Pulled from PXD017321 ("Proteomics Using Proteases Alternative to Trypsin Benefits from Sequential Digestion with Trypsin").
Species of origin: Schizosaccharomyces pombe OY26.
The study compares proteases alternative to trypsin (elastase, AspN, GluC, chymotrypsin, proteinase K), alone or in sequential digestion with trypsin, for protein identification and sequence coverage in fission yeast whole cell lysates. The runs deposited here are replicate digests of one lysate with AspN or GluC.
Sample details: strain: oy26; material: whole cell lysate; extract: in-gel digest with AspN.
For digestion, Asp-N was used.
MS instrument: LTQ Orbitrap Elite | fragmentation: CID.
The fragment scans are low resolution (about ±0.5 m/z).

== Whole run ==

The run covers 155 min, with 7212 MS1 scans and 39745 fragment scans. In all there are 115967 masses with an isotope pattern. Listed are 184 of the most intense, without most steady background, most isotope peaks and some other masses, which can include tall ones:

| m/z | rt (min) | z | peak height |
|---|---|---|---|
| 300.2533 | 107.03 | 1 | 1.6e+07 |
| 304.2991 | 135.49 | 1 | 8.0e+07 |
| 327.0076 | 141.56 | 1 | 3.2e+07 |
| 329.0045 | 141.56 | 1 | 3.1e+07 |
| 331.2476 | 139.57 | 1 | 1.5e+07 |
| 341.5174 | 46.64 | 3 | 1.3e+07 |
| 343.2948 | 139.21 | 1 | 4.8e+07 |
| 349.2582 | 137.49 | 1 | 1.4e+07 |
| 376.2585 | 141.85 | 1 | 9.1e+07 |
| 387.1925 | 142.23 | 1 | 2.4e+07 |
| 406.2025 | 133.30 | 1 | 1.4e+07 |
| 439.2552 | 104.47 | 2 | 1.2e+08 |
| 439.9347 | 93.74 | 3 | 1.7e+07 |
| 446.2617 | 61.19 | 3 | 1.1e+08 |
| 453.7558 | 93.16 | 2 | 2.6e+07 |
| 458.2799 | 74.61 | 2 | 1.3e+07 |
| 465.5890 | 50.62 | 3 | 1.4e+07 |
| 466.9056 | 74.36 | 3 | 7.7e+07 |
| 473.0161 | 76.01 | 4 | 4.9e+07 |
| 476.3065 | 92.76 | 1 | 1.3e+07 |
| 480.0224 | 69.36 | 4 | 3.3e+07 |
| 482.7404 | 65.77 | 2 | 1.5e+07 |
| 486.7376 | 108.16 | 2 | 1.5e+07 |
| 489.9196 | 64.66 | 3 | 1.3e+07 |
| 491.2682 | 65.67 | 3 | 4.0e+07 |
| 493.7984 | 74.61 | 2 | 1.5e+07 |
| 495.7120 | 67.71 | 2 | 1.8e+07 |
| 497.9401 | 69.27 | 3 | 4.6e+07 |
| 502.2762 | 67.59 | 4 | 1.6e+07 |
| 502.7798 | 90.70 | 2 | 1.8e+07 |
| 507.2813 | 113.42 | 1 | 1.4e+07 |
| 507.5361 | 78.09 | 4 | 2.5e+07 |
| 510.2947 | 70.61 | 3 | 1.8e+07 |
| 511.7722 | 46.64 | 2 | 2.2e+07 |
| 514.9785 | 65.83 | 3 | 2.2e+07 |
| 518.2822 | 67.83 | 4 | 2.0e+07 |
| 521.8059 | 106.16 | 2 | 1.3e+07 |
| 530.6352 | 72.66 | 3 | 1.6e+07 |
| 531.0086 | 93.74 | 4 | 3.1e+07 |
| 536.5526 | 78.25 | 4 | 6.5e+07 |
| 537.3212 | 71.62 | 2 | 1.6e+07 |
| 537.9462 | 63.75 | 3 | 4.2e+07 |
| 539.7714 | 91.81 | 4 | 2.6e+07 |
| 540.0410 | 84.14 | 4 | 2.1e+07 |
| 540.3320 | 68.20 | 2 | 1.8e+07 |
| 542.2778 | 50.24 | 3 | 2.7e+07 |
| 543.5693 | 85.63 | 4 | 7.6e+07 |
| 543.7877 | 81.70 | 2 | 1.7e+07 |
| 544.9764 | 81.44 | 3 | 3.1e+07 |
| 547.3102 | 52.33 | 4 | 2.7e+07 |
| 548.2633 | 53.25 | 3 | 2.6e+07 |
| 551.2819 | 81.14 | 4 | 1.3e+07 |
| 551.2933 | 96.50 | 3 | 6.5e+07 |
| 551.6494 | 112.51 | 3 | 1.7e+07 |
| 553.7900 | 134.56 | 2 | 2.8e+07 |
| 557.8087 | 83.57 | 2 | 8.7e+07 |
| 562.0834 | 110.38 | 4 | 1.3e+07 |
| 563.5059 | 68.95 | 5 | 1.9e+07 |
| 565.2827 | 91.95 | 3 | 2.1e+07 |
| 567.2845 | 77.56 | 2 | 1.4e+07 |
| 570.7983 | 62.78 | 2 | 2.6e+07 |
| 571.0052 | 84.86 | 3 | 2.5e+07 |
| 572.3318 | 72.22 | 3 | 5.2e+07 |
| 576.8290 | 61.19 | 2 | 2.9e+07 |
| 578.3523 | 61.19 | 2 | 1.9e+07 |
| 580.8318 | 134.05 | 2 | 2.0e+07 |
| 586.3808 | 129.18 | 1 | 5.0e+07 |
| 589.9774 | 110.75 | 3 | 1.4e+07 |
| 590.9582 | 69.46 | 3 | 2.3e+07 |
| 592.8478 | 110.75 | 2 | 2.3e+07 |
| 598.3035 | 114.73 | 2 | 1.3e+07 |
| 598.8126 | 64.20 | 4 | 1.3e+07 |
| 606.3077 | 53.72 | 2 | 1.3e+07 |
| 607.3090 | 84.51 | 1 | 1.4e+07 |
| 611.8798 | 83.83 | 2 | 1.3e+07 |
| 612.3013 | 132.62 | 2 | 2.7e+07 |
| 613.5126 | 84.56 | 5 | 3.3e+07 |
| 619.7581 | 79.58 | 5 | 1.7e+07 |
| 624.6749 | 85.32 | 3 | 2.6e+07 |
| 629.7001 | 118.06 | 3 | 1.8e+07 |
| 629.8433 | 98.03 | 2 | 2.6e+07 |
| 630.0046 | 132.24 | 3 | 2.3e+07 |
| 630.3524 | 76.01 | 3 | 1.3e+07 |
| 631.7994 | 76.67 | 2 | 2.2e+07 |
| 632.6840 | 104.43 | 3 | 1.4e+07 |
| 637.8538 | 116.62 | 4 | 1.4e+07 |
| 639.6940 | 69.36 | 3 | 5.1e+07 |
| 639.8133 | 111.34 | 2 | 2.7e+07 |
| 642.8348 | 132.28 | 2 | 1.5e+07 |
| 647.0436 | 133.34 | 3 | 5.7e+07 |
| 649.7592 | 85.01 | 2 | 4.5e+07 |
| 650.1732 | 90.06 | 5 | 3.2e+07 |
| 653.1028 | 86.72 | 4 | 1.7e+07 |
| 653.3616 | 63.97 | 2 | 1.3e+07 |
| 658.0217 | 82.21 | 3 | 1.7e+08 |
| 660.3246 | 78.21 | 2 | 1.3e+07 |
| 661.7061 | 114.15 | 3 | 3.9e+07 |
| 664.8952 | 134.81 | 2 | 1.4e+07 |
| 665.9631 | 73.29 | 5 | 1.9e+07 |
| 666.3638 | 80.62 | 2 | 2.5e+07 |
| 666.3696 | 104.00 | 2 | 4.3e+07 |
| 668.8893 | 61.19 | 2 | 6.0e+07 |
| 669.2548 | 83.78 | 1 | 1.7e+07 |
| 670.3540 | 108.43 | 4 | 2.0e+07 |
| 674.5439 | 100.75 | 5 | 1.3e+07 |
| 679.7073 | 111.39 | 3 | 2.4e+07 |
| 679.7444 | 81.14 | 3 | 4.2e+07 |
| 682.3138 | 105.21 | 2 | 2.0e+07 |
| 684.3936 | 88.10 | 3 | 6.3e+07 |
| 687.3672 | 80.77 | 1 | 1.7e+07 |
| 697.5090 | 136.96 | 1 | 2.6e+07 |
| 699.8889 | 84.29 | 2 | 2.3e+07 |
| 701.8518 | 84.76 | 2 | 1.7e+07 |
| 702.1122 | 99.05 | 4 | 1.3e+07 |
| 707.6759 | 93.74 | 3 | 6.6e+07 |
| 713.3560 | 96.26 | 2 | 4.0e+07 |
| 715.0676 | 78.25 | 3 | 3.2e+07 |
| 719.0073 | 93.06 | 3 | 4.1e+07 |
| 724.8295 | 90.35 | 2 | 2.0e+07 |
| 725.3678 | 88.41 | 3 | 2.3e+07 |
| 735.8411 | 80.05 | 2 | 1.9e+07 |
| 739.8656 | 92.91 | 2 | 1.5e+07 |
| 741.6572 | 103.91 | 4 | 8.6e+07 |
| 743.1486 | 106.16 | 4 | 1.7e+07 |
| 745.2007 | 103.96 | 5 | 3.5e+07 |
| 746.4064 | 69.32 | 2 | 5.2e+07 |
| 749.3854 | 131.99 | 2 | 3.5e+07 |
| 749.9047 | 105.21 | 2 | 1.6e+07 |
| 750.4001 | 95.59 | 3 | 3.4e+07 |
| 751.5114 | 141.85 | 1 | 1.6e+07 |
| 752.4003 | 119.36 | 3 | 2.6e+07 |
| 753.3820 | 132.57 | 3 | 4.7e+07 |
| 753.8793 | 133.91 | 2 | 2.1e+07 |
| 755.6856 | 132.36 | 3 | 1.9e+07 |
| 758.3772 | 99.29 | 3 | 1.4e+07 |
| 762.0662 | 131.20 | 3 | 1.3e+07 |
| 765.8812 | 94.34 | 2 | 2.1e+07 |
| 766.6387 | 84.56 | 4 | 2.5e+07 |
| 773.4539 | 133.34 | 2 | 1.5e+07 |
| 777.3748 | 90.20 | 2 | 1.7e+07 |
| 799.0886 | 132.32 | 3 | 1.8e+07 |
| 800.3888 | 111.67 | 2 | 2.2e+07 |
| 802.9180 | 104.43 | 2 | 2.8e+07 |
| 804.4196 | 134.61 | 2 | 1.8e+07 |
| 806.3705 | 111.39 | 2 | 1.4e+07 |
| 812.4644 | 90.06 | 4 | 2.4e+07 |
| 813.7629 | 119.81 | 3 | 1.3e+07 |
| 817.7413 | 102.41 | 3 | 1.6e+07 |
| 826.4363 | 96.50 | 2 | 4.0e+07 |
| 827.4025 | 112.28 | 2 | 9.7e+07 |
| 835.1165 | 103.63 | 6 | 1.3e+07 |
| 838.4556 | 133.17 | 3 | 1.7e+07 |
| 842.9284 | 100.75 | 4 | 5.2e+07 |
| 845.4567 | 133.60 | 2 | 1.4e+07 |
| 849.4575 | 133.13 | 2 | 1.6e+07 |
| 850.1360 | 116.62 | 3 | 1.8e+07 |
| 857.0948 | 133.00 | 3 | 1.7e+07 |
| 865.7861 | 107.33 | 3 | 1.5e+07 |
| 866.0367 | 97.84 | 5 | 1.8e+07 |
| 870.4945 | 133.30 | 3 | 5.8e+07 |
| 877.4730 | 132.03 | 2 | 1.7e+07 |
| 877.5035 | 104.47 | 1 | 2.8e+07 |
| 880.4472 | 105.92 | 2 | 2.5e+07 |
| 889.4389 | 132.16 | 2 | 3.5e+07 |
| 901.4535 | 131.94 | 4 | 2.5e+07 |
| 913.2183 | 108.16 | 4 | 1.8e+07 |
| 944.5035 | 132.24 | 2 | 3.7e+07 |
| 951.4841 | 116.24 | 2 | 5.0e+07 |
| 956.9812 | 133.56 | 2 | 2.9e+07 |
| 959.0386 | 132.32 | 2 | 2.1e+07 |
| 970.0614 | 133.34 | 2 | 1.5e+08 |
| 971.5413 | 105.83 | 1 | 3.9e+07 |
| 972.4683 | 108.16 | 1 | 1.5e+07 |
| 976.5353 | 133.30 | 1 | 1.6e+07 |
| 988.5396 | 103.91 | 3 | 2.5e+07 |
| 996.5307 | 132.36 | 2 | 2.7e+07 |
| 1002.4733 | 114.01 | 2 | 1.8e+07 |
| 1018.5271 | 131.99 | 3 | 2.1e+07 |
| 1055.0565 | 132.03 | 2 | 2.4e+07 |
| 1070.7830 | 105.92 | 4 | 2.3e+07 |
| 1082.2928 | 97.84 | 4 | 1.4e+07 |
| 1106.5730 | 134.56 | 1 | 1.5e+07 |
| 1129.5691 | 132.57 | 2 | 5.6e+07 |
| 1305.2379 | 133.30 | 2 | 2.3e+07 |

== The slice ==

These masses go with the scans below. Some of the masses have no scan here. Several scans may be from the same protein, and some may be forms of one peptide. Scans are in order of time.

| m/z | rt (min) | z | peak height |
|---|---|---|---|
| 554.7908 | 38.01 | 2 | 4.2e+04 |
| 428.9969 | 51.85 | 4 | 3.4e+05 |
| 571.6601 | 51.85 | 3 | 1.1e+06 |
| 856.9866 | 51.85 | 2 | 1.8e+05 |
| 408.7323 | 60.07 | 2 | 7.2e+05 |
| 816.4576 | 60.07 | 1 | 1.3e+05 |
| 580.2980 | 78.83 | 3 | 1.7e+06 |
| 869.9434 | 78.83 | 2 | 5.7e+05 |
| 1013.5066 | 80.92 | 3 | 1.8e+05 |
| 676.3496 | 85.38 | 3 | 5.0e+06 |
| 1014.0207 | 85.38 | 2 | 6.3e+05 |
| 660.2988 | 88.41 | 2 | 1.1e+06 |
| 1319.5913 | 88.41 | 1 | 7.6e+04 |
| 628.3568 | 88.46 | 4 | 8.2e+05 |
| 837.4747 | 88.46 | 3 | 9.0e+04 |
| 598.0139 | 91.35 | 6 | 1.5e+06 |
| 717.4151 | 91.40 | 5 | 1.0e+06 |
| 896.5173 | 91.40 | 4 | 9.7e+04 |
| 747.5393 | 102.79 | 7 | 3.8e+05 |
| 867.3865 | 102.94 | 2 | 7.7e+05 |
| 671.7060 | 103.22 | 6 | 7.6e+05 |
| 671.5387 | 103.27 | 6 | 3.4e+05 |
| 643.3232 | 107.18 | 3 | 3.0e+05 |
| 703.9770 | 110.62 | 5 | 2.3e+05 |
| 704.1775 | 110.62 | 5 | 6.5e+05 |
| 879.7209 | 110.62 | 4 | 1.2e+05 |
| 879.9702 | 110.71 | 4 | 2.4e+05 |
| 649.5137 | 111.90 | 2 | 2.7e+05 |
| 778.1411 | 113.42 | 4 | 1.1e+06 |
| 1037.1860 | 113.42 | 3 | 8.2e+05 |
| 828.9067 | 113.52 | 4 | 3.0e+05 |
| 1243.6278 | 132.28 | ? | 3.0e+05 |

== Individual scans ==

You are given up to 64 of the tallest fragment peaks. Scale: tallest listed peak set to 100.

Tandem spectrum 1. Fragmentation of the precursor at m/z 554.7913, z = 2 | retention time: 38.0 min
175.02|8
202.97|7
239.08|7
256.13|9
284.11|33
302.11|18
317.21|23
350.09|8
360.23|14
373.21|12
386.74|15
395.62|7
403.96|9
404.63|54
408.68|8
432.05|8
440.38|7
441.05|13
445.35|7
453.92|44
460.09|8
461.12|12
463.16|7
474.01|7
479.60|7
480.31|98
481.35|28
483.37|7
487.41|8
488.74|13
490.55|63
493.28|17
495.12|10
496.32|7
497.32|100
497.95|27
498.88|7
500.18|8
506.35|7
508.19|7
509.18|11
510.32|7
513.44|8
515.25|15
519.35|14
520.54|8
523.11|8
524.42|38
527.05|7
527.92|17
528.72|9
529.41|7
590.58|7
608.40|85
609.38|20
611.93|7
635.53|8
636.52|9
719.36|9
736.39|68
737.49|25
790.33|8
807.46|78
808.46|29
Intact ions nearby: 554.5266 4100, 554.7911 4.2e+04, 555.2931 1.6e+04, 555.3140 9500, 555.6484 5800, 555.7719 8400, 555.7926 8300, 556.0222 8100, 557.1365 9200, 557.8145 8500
Sequence: DSVAQKYAAR
Probability correct: 99%
From: Fatty acid synthase subunit alpha (fas2, Q10289)
Peak annotations: 497.32 = y9++, 480.31 = y4, 608.40 = y5, 807.46 = y7, 736.39 = y6, 404.63 = y7++, 453.92 = y8++, 284.11 = b3-H2O, 808.46 = y7 M+1, 481.35 = y4 M+1, 737.49 = y6 M+1, 317.21 = y3, 609.38 = y5 M+1, 302.11 = b3, 373.21 = b4, 719.36 = y6-NH3, 483.37 = b5-H2O, 463.16 = y4-NH3, 202.97 = b2

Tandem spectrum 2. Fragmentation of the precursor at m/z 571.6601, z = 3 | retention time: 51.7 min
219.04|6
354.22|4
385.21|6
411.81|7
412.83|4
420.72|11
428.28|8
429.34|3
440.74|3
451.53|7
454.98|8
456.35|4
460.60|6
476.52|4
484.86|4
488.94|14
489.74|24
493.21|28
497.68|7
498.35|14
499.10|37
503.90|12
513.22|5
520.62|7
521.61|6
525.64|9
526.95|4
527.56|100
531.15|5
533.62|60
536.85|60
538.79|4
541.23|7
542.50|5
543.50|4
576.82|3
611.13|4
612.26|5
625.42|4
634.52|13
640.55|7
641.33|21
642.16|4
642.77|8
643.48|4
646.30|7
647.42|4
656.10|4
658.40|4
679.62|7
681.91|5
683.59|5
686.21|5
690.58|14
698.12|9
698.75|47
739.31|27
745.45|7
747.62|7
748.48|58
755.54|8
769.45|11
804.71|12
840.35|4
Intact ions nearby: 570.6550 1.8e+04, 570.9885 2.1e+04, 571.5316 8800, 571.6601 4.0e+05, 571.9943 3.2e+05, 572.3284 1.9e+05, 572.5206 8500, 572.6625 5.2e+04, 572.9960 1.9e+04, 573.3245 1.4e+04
Sequence: DLRAGQKAQVAEKVIS
Probability correct: 99%
From: Fatty acid synthase subunit alpha (fas2, Q10289)
Peak annotations: 533.62 = y15+++, 536.85 = y10++ or b15+++, 698.75 = b13++, 499.10 = b14+++, 641.33 = b6, 634.52 = b12++, 804.71 = b15++, 420.72 = b8++, 769.45 = b7, 646.30 = y6, 745.45 = y7, 219.04 = y2, 513.22 = b5, 840.35 = b8, 642.16 = b6 M+1, 456.35 = b4

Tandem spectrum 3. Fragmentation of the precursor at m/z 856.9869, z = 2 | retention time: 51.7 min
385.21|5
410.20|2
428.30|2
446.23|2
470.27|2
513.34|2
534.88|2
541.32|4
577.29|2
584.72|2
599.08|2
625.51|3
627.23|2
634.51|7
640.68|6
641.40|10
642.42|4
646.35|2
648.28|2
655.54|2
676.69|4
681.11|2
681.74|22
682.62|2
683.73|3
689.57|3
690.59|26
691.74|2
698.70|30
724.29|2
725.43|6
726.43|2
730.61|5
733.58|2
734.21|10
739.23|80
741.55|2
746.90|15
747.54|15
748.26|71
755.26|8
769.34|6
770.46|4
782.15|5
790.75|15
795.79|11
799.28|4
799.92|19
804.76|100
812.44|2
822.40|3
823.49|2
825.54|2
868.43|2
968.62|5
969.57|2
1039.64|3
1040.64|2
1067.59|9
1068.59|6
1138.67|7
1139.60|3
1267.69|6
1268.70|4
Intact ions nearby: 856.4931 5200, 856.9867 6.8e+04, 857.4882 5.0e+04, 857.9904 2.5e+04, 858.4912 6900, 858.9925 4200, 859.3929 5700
The same neutral mass as scan 2, in a different charge state and at about the same time. Recurring here: that scan's b5, b6, b7, b13++, b15++ and y6.
Sequence: DLRAGQKAQVAEKVIS
Probability correct: 99%
From: Fatty acid synthase subunit alpha (fas2, Q10289)
Peak annotations: 804.76 = b15++, 748.26 = b14++, 698.70 = b13++, 799.92 = y15++, 790.75 = y15-H2O++, 734.21 = y14-H2O++, 641.40 = b6, 1067.59 = b10, 1138.67 = b11, 1267.69 = b12, 769.34 = b7, 1068.59 = b10 M+1, 968.62 = b9, 385.21 = b3, 1268.70 = b12 M+1, 770.46 = b7 M+1, 642.42 = b6 M+1, 1039.64 = a10, 822.40 = b8-H2O, 1139.60 = b11 M+1, 646.35 = y6, 812.44 = a8, 446.23 = y4, 969.57 = b9 M+1, 513.34 = b5

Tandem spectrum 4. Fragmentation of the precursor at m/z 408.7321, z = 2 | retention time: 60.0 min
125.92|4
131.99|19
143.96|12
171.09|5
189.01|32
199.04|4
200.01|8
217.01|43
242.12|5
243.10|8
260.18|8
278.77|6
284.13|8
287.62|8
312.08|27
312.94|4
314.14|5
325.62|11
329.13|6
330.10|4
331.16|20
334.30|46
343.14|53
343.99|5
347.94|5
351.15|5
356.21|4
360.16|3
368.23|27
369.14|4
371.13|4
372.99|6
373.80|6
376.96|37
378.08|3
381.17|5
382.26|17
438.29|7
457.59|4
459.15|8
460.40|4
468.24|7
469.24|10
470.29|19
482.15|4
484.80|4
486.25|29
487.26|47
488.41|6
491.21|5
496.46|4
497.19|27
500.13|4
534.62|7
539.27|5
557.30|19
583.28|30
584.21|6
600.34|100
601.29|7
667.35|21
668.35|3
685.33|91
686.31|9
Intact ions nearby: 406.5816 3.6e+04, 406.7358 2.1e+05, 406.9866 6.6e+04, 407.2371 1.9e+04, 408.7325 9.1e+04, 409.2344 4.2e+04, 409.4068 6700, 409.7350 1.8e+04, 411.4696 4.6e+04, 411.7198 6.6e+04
Sequence: DTLRAQL
Probability correct: 99%
From: Fatty acid synthase subunit alpha (fas2, Q10289)
Peak annotations: 600.34 = y5, 685.33 = b6, 343.14 = b6++, 487.26 = y4, 217.01 = b2, 189.01 = a2, 583.28 = y5-NH3, 486.25 = b4, 312.08 = b3-H2O, 667.35 = b6-H2O, 331.16 = y3, 131.99 = y1, 557.30 = b5, 469.24 = b4-NH3, 686.31 = b6 M+1, 243.10 = y2-NH3, 260.18 = y2, 468.24 = b4-H2O, 601.29 = y5 M+1, 584.21 = y5-NH3 M+1, 488.41 = y4 M+1, 314.14 = y3-NH3, 242.12 = y2-H2O, 539.27 = b5-H2O, 199.04 = b2-H2O

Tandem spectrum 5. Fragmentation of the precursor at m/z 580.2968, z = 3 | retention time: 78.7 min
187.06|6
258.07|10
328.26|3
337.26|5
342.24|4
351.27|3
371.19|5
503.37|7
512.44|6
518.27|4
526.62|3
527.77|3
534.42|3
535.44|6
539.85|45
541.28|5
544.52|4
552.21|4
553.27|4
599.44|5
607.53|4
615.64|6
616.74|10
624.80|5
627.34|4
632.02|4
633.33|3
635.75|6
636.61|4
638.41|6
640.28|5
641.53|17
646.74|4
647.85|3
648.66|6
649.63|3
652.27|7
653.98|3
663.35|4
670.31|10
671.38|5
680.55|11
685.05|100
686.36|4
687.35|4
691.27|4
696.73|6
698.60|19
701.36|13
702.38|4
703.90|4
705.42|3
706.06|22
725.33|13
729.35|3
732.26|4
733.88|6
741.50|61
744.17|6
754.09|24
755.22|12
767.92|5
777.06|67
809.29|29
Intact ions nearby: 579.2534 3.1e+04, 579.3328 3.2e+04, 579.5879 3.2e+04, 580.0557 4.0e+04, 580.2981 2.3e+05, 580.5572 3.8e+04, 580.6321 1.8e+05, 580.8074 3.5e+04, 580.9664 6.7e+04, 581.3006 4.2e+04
Sequence: DAALSINREVLC[+57.0215]YSK
Probability correct: 99%
From: Fatty acid synthase subunit alpha (fas2, Q10289)
Peak annotations: 685.05 = y11++, 777.06 = y13++, 741.50 = y12++, 641.53 = y10++, 670.31 = y5, 258.07 = b3, 187.06 = b2, 671.38 = y5 M+1, 371.19 = b4

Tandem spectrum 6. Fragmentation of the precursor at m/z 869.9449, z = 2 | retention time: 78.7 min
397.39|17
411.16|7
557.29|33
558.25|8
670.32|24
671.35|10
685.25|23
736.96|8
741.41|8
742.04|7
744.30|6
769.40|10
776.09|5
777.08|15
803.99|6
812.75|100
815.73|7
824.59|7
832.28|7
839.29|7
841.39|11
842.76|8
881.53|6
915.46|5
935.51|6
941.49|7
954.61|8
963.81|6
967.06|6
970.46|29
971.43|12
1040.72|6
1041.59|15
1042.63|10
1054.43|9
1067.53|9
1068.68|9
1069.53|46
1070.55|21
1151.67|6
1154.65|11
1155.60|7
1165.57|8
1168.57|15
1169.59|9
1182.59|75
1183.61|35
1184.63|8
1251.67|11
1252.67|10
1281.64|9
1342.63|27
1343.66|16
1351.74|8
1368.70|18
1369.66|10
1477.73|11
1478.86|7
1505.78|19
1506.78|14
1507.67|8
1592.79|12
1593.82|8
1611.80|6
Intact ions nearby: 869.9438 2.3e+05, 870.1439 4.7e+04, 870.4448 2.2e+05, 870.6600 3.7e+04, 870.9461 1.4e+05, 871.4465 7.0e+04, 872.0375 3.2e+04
Same neutral mass as scan 5, in a different charge state and at about the same time. Recurring here: scan 5's y5, y12++ and y13++.
Sequence: DAALSINREVLC[+57.0215]YSK
Probability correct: 99%
From: Fatty acid synthase subunit alpha (fas2, Q10289)
Peak annotations: 812.75 = y14++, 1182.59 = b11, 1069.53 = b10, 1183.61 = b11 M+1, 557.29 = y4, 970.46 = b9, 1342.63 = b12, 670.32 = y5, 685.25 = b7 or y11++, 1070.55 = b10 M+1, 1505.78 = b13, 1368.70 = y11, 397.39 = y3, 1343.66 = b12 M+1, 1041.59 = a10, 777.08 = y13++, 1168.57 = y9, 1506.78 = b13 M+1, 971.43 = b9 M+1, 1592.79 = b14, 1477.73 = a13, 1154.65 = a11, 841.39 = b8, 1369.66 = y11 M+1, 769.40 = y6, 671.35 = y5 M+1, 1169.59 = y9 M+1, 1054.43 = y8, 1281.64 = y10, 1351.74 = y11-NH3, 558.25 = y4 M+1, 741.41 = y12++, 1593.82 = b14 M+1, 1165.57 = b11-NH3, 881.53 = y7-NH3, 1151.67 = y9-NH3

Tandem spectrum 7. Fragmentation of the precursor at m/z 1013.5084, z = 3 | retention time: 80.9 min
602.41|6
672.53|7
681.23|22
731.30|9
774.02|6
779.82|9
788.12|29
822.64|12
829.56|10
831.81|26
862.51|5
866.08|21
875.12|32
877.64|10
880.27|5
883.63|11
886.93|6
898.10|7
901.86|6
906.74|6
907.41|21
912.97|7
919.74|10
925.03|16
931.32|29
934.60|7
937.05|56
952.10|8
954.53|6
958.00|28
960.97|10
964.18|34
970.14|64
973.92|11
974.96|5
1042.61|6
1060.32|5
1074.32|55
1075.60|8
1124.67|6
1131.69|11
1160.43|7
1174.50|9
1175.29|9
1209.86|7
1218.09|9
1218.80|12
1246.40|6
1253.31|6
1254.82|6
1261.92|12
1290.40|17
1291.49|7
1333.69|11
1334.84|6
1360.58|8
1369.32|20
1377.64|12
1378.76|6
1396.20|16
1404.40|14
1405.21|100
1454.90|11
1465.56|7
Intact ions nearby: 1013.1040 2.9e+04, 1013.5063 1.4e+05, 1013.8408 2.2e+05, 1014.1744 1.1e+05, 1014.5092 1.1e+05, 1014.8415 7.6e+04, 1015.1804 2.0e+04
Sequence: DSVAQKYAARNGVTLSSPTAEGGSSSGSAAVI
Probability correct: 90%
From: Fatty acid synthase subunit alpha (fas2, Q10289)
Peak annotations: 970.14 = b31+++, 937.05 = b30+++, 1074.32 = b21++, 875.12 = b17++, 788.12 = b15++, 831.81 = b16++, 681.23 = b13++, 866.08 = b17-H2O++, 1369.32 = b29++ or y29++, 1290.40 = b27++ or y15, 1377.64 = y16, 822.64 = b16-H2O++, 973.92 = b19++, 1333.69 = y28++ or b28++, 1174.50 = b24++, 1218.09 = b25++, 731.30 = b14++, 934.60 = b9, 1378.76 = y16 M+1

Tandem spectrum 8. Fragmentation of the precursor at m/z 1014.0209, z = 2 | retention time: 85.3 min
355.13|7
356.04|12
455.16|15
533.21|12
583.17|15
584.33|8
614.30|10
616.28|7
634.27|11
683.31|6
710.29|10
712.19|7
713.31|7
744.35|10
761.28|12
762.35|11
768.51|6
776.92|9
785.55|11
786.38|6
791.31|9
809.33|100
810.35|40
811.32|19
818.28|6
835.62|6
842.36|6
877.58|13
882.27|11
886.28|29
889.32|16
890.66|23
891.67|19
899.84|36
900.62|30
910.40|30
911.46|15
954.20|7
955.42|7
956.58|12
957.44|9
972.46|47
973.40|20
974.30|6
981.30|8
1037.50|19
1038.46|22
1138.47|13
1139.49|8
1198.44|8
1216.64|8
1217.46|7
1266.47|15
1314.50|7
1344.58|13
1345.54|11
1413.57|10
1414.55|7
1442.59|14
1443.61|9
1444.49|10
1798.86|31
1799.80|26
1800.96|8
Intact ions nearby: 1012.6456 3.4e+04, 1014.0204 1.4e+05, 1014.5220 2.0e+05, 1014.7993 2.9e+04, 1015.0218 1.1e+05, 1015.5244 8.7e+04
Sequence: DLQKEFGATPEKPEEVPL
Probability correct: 98%
From: Fatty acid synthase subunit alpha (fas2, Q10289)
Peak annotations: 972.46 = b9-H2O, 899.84 = y16++ or b16++, 1798.86 = y16, 1799.80 = y16 M+1, 811.32 = y7, 1037.50 = y9, 889.32 = b8, 1266.47 = y12, 1138.47 = y10, 1344.58 = b12, 761.28 = b6, 956.58 = y17++, 634.27 = y12++, 1345.54 = b12 M+1, 614.30 = b5, 1413.57 = y13, 744.35 = b6-NH3, 1216.64 = b11, 1198.44 = b11-H2O, 1139.49 = y10 M+1, 1217.46 = b11 M+1, 1414.55 = y13 M+1, 683.31 = y6, 818.28 = b7

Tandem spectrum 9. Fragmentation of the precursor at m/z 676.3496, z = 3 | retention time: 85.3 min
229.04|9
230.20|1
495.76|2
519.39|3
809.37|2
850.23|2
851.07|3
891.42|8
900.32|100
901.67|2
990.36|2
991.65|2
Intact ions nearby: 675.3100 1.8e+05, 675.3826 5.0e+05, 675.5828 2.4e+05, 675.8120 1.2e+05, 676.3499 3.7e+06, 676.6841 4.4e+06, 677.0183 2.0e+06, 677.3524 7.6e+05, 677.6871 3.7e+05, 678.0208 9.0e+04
Sequence: DLQKEFGATPEKPEEVPL
Probability correct: 60%
From: Fatty acid synthase subunit alpha (fas2, Q10289), if the peptide is right
Peak annotations: 900.32 = y16++ or b16++, 229.04 = y2 or b2, 519.39 = y9++, 990.36 = b9

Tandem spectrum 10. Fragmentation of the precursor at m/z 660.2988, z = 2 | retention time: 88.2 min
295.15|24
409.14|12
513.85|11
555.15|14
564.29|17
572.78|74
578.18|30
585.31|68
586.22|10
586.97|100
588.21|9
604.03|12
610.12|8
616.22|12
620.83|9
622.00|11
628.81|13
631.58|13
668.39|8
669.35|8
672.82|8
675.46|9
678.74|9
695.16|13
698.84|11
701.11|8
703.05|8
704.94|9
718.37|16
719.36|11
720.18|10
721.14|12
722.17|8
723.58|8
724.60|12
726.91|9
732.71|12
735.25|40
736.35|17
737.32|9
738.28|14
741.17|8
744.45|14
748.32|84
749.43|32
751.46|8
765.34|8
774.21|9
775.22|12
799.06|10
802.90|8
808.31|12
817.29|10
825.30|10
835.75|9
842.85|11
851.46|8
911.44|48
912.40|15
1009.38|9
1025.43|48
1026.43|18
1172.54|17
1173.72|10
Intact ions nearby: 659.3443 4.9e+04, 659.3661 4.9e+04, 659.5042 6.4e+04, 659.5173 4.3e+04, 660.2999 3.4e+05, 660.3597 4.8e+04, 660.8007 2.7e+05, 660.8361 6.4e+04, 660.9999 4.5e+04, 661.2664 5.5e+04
Sequence: DAREIYYNFE
Probability correct: 99%
From: Fatty acid synthase subunit alpha (fas2, Q10289)
Peak annotations: 586.97 = b9++, 748.32 = b6, 585.31 = b5, 911.44 = b7, 1025.43 = b8, 735.25 = y5, 749.43 = b6 M+1, 295.15 = y2, 1026.43 = b8 M+1, 1172.54 = b9, 736.35 = y5 M+1, 912.40 = b7 M+1, 409.14 = y3, 586.22 = b5 M+1, 1173.72 = b9 M+1

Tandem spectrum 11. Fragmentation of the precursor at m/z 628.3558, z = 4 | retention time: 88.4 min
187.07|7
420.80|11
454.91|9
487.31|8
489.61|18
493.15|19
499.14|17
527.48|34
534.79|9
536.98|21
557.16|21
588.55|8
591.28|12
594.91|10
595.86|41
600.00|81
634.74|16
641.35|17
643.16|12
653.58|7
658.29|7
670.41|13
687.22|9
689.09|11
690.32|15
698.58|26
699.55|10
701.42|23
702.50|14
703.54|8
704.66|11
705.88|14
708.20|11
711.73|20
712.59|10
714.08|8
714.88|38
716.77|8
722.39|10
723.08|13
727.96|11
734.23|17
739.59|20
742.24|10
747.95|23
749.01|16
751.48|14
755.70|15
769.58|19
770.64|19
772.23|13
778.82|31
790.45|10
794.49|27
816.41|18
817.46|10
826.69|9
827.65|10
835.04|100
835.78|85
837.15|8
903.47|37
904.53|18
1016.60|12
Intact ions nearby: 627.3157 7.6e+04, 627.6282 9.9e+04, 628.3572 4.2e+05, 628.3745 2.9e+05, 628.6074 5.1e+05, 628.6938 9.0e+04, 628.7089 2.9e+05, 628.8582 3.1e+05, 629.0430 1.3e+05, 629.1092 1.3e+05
Relative to scan 3, this peptide measures about 797.43 Da heavier. The peaks in common include that scan's b6, b13++ and b14++.
Sequence: DLRAGQKAQVAEKVISDTLRAQL
Probability correct: 99%
From: Fatty acid synthase subunit alpha (fas2, Q10289)
Peak annotations: 835.78 = y15++, 903.47 = y8, 698.58 = b13++, 747.95 = b14++, 701.42 = y6, 904.53 = y8 M+1, 816.41 = y7, 641.35 = b6, 772.23 = y14++, 1016.60 = y9, 420.80 = b8++, 817.46 = y7 M+1, 722.39 = y13++, 687.22 = y12++, 487.31 = y4

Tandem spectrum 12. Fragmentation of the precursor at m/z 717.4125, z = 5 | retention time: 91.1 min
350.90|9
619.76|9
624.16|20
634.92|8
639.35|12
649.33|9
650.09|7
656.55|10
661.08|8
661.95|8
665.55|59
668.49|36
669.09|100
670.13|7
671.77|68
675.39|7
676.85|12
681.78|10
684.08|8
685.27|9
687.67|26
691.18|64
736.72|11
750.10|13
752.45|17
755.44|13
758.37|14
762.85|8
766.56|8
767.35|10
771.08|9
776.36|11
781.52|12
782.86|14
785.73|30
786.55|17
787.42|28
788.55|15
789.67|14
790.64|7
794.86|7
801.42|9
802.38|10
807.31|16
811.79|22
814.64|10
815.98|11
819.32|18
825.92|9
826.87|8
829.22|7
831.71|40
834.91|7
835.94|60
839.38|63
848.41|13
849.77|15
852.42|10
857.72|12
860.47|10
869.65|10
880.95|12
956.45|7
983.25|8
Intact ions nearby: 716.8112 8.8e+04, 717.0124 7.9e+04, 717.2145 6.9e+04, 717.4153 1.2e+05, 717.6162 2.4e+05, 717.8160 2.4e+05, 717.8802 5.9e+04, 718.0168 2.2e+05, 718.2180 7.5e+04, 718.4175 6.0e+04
Sequence: DEPPKALEVLHTLVAQKLKKSIEEVSPQKSIK
Probability correct: 90%
From: Fatty acid synthase subunit alpha (fas2, Q10289)
Peak annotations: 785.73 = y21+++, 787.42 = y7, 788.55 = y7 M+1, 857.72 = y15++, 350.90 = y6++, 983.25 = b18-H2O++

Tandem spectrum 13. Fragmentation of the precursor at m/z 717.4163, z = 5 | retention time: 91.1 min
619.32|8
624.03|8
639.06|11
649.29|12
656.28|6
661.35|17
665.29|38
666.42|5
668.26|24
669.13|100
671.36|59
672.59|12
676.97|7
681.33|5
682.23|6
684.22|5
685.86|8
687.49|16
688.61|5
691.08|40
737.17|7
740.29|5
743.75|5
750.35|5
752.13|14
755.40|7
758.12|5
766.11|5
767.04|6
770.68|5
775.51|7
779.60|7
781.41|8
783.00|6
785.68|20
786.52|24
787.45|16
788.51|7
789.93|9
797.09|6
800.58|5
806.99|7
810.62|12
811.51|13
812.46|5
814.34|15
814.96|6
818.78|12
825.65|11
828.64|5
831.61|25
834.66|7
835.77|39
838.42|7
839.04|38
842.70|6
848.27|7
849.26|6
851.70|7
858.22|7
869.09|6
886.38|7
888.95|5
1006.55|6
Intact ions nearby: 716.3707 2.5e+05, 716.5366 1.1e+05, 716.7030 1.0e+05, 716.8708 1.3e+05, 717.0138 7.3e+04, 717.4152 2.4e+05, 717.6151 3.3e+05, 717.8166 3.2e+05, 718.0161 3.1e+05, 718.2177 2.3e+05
Sequence: DEPPKALEVLHTLVAQKLKKSIEEVSPQKSIK
Probability correct: 90%
From: Fatty acid synthase subunit alpha (fas2, Q10289)
Peak annotations: 785.68 = y21+++, 752.13 = y20+++

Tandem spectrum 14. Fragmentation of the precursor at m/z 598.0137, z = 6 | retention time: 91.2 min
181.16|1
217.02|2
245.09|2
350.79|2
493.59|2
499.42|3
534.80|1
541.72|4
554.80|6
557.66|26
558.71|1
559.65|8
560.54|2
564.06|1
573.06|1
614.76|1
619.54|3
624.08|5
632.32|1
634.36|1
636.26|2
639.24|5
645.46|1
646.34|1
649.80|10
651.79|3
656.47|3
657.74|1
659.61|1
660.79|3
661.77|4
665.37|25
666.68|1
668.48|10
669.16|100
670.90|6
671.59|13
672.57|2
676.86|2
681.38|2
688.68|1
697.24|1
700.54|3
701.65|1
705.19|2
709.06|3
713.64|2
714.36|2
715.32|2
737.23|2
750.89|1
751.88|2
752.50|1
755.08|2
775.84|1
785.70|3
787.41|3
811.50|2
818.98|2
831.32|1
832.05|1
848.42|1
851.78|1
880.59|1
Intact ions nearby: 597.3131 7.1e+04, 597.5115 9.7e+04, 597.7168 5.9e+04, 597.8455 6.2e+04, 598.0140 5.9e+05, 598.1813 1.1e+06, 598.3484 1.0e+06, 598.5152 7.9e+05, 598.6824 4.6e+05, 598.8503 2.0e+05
Sequence: DEPPKALEVLHTLVAQKLKKSIEEVSPQKSIK
Probability correct: 99%
From: Fatty acid synthase subunit alpha (fas2, Q10289)
Peak annotations: 700.54 = y6, 785.70 = y21+++, 787.41 = y7, 217.02 = a2, 245.09 = b2, 701.65 = y6 M+1

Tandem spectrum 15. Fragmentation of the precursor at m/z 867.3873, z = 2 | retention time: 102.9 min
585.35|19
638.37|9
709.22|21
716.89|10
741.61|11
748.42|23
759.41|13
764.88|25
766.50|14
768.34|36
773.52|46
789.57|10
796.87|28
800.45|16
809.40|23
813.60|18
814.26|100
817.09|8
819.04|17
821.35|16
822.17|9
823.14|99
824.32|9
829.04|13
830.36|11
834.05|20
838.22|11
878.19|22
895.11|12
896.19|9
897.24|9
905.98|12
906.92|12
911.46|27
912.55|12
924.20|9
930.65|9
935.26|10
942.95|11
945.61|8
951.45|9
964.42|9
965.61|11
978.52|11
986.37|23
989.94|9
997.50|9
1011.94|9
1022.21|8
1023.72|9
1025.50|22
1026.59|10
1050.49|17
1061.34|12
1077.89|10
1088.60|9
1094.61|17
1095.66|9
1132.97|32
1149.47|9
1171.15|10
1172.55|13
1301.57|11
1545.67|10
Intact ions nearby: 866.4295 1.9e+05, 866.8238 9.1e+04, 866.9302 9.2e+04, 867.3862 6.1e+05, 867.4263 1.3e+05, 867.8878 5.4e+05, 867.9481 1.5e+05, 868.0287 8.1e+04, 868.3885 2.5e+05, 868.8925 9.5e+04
Relative to scan 10, the neutral mass is about 414.18 Da heavier. Recurring here: scan 10's b5, b6, b7, b8 and b9. Moved by the same mass: that scan's y5 to 1149.47 (y9 here).
Sequence: DAREIYYNFEDEVA
Probability correct: 99%
From: Fatty acid synthase subunit alpha (fas2, Q10289)
Peak annotations: 823.14 = b13++ or y7, 773.52 = b12++, 911.46 = b7, 748.42 = b6, 986.37 = y8, 1025.50 = b8, 585.35 = b5, 1172.55 = b9, 912.55 = b7 M+1, 1301.57 = b10, 1545.67 = b12, 1026.59 = b8 M+1, 1149.47 = y9, 997.50 = a8

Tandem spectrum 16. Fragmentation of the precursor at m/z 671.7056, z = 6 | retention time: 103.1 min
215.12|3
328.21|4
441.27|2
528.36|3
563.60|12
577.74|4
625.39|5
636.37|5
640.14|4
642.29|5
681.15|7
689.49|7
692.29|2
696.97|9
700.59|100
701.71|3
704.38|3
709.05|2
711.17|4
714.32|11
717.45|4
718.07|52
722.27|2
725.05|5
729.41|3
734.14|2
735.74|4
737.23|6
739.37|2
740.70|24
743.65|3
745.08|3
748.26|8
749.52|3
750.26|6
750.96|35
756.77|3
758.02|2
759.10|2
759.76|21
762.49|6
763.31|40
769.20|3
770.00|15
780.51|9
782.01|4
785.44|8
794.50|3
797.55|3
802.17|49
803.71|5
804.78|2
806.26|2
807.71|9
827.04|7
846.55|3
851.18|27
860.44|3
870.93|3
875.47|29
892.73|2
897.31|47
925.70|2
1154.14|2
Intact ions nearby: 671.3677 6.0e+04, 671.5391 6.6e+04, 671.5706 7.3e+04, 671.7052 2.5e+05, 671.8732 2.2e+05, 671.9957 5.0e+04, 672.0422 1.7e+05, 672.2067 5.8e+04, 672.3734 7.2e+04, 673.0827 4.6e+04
Sequence: DVILSPPVSAERIVEIGPSPTLAGMAKRTLKLKYENM isolated at M+1
Probability correct: 85%
From: Fatty acid synthase subunit alpha (fas2, Q10289)
Peak annotations: 718.07 = y19+++, 851.18 = b16-H2O++, 780.51 = y6-NH3, 748.26 = y12++, 625.39 = b6, 328.21 = b3, 704.38 = b7-H2O, 215.12 = b2, 797.55 = y6, 528.36 = b5, 722.27 = b7, 441.27 = b4

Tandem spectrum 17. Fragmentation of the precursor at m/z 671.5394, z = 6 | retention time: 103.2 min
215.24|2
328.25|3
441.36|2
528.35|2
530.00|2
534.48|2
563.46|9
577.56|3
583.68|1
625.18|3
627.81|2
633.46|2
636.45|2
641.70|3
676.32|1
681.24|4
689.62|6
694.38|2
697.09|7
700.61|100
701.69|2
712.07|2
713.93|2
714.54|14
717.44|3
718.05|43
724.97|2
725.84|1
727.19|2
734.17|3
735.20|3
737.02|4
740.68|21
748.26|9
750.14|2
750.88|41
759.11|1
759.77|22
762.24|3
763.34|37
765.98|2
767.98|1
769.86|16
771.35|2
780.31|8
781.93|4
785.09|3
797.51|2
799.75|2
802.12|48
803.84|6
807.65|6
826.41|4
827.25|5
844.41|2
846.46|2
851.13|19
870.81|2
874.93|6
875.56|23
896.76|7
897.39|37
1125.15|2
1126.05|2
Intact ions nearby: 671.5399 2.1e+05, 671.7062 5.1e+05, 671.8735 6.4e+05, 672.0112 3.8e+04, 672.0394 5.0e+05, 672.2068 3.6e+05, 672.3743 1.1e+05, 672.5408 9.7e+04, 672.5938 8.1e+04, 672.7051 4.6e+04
Sequence: DVILSPPVSAERIVEIGPSPTLAGMAKRTLKLKYENM
Probability correct: 90%
From: Fatty acid synthase subunit alpha (fas2, Q10289)
Peak annotations: 718.05 = y19+++, 750.88 = y20+++, 851.13 = b16-H2O++, 769.86 = y21+++, 748.26 = y12++, 780.31 = y6-NH3, 689.62 = b13++, 328.25 = b3, 625.18 = b6, 797.51 = y6, 215.24 = b2, 528.35 = b5

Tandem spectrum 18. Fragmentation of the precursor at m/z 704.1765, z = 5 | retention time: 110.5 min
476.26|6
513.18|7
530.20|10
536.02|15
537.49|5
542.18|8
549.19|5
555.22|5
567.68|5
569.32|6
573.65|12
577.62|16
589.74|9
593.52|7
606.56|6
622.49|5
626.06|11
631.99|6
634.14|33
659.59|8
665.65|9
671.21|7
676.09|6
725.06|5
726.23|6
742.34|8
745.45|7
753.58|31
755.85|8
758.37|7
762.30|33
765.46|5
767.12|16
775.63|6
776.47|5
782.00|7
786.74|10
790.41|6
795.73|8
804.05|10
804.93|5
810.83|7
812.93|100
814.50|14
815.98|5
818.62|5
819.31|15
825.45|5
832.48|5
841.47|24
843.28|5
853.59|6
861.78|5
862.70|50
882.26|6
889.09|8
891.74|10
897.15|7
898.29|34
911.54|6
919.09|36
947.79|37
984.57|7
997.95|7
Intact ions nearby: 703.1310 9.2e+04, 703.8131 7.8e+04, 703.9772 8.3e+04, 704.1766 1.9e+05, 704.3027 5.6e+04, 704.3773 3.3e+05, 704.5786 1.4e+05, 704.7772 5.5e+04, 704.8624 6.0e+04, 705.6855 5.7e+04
Sequence: DEETFKKLTKNNTMLVTQQLELFARYLN[+0.9840]K
Probability correct: 35%
Alternative assignments: DEETFKKLTKNNTMLVTQQ[+0.9840]LELFARYLNK (prob. 20%); DEETFKKLTKNNTMLVTQ[+0.9840]QLELFARYLNK (prob. 20%)
From: Fatty acid synthase subunit alpha (fas2, Q10289), if the peptide is right
Peak annotations (first sequence): 812.93 = y13++, 862.70 = y14++, 919.09 = y15++, 665.65 = b17+++, 765.46 = y6

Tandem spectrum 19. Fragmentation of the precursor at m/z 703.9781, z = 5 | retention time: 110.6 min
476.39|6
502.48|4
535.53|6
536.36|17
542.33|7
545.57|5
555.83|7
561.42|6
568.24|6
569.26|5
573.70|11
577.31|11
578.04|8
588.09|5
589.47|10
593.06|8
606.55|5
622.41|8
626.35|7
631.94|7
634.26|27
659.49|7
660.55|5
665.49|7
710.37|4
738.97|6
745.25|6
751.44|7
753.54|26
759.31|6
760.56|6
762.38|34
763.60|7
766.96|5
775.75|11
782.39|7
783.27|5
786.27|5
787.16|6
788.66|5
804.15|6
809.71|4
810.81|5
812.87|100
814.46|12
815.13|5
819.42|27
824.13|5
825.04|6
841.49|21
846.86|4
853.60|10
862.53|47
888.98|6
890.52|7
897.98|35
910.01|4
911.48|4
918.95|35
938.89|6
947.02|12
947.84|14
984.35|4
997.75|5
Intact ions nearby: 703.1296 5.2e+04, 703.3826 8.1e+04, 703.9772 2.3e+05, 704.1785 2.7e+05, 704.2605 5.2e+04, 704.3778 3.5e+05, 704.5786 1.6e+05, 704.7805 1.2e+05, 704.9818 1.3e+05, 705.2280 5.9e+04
Sequence: DEETFKKLTKNNTMLVTQQLELFARYLNK
Probability correct: 90%
From: Fatty acid synthase subunit alpha (fas2, Q10289)
Peak annotations: 812.87 = y13++, 918.95 = y15++, 762.38 = y12++, 947.02 = b16++, 577.31 = y9++, 775.75 = b13++, 622.41 = b5, 911.48 = y7

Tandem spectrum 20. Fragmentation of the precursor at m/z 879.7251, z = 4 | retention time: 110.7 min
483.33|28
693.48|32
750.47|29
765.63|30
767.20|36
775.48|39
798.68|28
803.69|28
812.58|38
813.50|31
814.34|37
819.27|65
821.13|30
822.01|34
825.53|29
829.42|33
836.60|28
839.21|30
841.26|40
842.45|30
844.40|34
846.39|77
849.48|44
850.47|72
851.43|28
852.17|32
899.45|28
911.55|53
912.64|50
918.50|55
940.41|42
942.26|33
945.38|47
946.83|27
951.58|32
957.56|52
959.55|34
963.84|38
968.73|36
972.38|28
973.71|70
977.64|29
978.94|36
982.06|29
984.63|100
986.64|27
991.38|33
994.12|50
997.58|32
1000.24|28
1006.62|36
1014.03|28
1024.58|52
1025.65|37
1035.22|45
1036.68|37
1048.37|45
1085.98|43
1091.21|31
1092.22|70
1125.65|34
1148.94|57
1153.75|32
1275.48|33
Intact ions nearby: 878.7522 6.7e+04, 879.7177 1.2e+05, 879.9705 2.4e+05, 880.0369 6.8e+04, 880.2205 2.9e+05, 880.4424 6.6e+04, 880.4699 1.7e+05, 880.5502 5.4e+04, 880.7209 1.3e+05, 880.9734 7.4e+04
The same neutral mass as scan 19, at another charge and at about the same time. The peaks in common include scan 19's b13++, b16++ and y7.
Sequence: DEETFKKLTKNNTMLVTQQLELFARYLNK
Probability correct: 90%
From: Fatty acid synthase subunit alpha (fas2, Q10289)
Peak annotations: 1148.94 = y19++, 918.50 = y15++ or b23+++, 911.55 = y7, 1024.58 = y8, 1048.37 = y26+++ or b26+++, 841.26 = b14++, 775.48 = b13++, 1025.65 = y8 M+1, 1006.62 = y8-H2O, 1125.65 = b19++, 991.38 = b8, 693.48 = y5, 997.58 = b17++, 1153.75 = y9, 750.47 = b6, 836.60 = y21-H2O+++, 946.83 = b16++

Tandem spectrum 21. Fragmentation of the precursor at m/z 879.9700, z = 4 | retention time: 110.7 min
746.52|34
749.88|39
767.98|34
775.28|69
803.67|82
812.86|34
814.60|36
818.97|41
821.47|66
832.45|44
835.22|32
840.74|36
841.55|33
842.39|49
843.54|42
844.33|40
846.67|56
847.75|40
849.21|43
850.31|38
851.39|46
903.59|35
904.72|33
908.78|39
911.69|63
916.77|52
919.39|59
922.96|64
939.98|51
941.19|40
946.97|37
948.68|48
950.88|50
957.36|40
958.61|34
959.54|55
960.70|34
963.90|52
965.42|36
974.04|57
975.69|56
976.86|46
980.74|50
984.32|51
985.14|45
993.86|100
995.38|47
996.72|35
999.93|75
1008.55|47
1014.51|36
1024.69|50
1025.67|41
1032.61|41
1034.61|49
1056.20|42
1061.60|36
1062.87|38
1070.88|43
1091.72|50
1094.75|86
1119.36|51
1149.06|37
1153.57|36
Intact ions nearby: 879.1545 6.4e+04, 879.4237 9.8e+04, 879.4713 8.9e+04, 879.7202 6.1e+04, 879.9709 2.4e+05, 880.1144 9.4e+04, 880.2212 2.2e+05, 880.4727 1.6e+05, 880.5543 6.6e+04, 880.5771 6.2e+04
Sequence: DEETFKKLTKNNTMLVTQQLELFARYLNK isolated at M+1
Probability correct: 95%
From: Fatty acid synthase subunit alpha (fas2, Q10289)
Peak annotations: 984.32 = y16++, 1024.69 = y8, 1034.61 = y17++, 1025.67 = y8 M+1, 1061.60 = b18++, 1153.57 = y9

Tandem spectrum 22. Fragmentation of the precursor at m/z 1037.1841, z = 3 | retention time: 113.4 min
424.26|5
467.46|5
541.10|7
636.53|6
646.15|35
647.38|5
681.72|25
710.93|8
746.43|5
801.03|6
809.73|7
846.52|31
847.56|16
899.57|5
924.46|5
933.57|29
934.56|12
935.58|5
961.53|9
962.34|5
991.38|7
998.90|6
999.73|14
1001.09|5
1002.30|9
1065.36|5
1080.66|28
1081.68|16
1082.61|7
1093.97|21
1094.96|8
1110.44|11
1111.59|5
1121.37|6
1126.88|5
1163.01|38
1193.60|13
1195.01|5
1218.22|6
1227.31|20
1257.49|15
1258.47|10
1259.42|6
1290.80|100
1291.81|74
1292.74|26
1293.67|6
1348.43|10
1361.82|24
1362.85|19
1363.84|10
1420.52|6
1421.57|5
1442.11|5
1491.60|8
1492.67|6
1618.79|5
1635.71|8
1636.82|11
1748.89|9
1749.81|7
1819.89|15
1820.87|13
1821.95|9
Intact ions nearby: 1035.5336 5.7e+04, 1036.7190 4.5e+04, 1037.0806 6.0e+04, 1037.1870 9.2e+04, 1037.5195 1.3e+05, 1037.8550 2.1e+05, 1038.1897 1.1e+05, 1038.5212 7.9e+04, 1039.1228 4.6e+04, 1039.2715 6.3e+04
Sequence: DLWNEEHGEFYASGIAPIFSPLKARVY
Probability correct: 99%
From: Fatty acid synthase subunit alpha (fas2, Q10289)
Peak annotations: 1290.80 = y11, 1291.81 = y11 M+1, 646.15 = y11++, 846.52 = y7, 933.57 = y8, 1080.66 = y9, 681.72 = y12++, 1361.82 = y12, 1093.97 = y20++, 1362.85 = y12 M+1, 1081.68 = y9 M+1, 847.56 = y7 M+1, 1819.89 = b16, 1257.49 = b10, 1820.87 = b16 M+1, 1193.60 = y10, 934.56 = y8 M+1, 1110.44 = b9, 1348.43 = y24++, 1258.47 = b10 M+1, 961.53 = y25+++, 1748.89 = b15, 1635.71 = b14, 710.93 = b11++, 1491.60 = b12, 1749.81 = b15 M+1, 801.03 = y15-H2O++, 998.90 = y26+++, 636.53 = y5, 1492.67 = b12 M+1, 1420.52 = b11, 1111.59 = b9 M+1, 467.46 = y8++, 746.43 = b12++, 1065.36 = y19++, 1421.57 = b11 M+1, 924.46 = b7

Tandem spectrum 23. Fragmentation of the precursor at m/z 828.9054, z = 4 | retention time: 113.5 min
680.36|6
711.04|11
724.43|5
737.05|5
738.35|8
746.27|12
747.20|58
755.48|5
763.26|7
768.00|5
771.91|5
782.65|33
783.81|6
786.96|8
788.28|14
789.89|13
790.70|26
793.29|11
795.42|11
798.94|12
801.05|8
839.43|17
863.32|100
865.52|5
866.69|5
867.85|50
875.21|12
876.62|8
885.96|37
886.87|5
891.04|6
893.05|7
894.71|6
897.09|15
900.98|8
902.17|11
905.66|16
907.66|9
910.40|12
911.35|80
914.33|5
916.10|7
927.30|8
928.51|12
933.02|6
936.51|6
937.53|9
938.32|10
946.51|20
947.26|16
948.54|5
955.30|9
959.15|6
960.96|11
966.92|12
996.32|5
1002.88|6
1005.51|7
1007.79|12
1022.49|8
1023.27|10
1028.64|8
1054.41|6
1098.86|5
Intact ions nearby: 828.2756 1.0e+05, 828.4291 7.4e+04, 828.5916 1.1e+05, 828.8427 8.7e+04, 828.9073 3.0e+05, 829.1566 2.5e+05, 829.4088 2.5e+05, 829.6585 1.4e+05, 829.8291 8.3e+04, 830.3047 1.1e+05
Sequence: DLWNEEHGEFYASGIAPIFSPLKARVYDS isolated at M+1
Probability correct: 90%
From: Fatty acid synthase subunit alpha (fas2, Q10289)
Peak annotations: 911.35 = y17++, 747.20 = y13++, 867.85 = y16++, 782.65 = y14++, 946.51 = y18++, 789.89 = b13++, 910.40 = b16++, 875.21 = b15++, 746.27 = b12++, 711.04 = b11++

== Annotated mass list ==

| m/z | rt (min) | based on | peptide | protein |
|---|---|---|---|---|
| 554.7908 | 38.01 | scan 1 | DSVAQKYAAR | fas2 |
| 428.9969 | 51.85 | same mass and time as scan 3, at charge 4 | DLRAGQKAQVAEKVIS | fas2 |
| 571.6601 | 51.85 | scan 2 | DLRAGQKAQVAEKVIS | fas2 |
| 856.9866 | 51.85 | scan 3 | DLRAGQKAQVAEKVIS | fas2 |
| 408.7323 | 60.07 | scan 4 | DTLRAQL | fas2 |
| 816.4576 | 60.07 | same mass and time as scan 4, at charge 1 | DTLRAQL | fas2 |
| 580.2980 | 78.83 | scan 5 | DAALSINREVLC[+57.0215]YSK | fas2 |
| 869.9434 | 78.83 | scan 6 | DAALSINREVLC[+57.0215]YSK | fas2 |
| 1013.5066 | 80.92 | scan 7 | DSVAQKYAARNGVTLSSPTAEGGSSSGSAAVI | fas2 |
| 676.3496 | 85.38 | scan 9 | DLQKEFGATPEKPEEVPL (uncertain) | fas2, if the peptide is right |
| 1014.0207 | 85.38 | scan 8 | DLQKEFGATPEKPEEVPL | fas2 |
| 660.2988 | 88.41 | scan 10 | DAREIYYNFE | fas2 |
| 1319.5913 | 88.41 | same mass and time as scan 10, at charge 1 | DAREIYYNFE | fas2 |
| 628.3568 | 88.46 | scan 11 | DLRAGQKAQVAEKVISDTLRAQL | fas2 |
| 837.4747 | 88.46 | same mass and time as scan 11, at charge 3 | DLRAGQKAQVAEKVISDTLRAQL | fas2 |
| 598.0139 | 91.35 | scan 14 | DEPPKALEVLHTLVAQKLKKSIEEVSPQKSIK | fas2 |
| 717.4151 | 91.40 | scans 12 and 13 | DEPPKALEVLHTLVAQKLKKSIEEVSPQKSIK | fas2 |
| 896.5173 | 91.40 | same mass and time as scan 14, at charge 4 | DEPPKALEVLHTLVAQKLKKSIEEVSPQKSIK | fas2 |
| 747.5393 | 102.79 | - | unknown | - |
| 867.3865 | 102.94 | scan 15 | DAREIYYNFEDEVA | fas2 |
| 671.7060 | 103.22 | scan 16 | DVILSPPVSAERIVEIGPSPTLAGMAKRTLKLKYENM isolated at M+1 | fas2 |
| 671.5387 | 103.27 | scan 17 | DVILSPPVSAERIVEIGPSPTLAGMAKRTLKLKYENM | fas2 |
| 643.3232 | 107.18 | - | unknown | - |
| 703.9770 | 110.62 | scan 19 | DEETFKKLTKNNTMLVTQQLELFARYLNK | fas2 |
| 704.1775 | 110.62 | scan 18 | DEETFKKLTKNNTMLVTQQLELFARYLN[+0.9840]K (only a guess) | fas2, if the peptide is right |
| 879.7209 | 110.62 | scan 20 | DEETFKKLTKNNTMLVTQQLELFARYLNK | fas2 |
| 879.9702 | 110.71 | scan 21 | DEETFKKLTKNNTMLVTQQLELFARYLNK isolated at M+1 | fas2 |
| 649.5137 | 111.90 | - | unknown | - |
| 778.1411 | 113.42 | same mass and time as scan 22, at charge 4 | DLWNEEHGEFYASGIAPIFSPLKARVY | fas2 |
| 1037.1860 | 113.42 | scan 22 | DLWNEEHGEFYASGIAPIFSPLKARVY | fas2 |
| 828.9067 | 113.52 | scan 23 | DLWNEEHGEFYASGIAPIFSPLKARVYDS isolated at M+1 | fas2 |
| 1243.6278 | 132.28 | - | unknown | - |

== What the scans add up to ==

- Scans 1, 2, 3, 4, 5, 6, 7, 8, 10, 11, 12, 13, 14, 15, 16, 17, 19, 20, 21, 22 and 23: 14 peptides of Fatty acid synthase subunit alpha (fas2, Q10289). These scans cover residues 33-98, 142-173, 189-206 and 288-400 of its 1842 residues. Scans 9 and 18 may belong here too.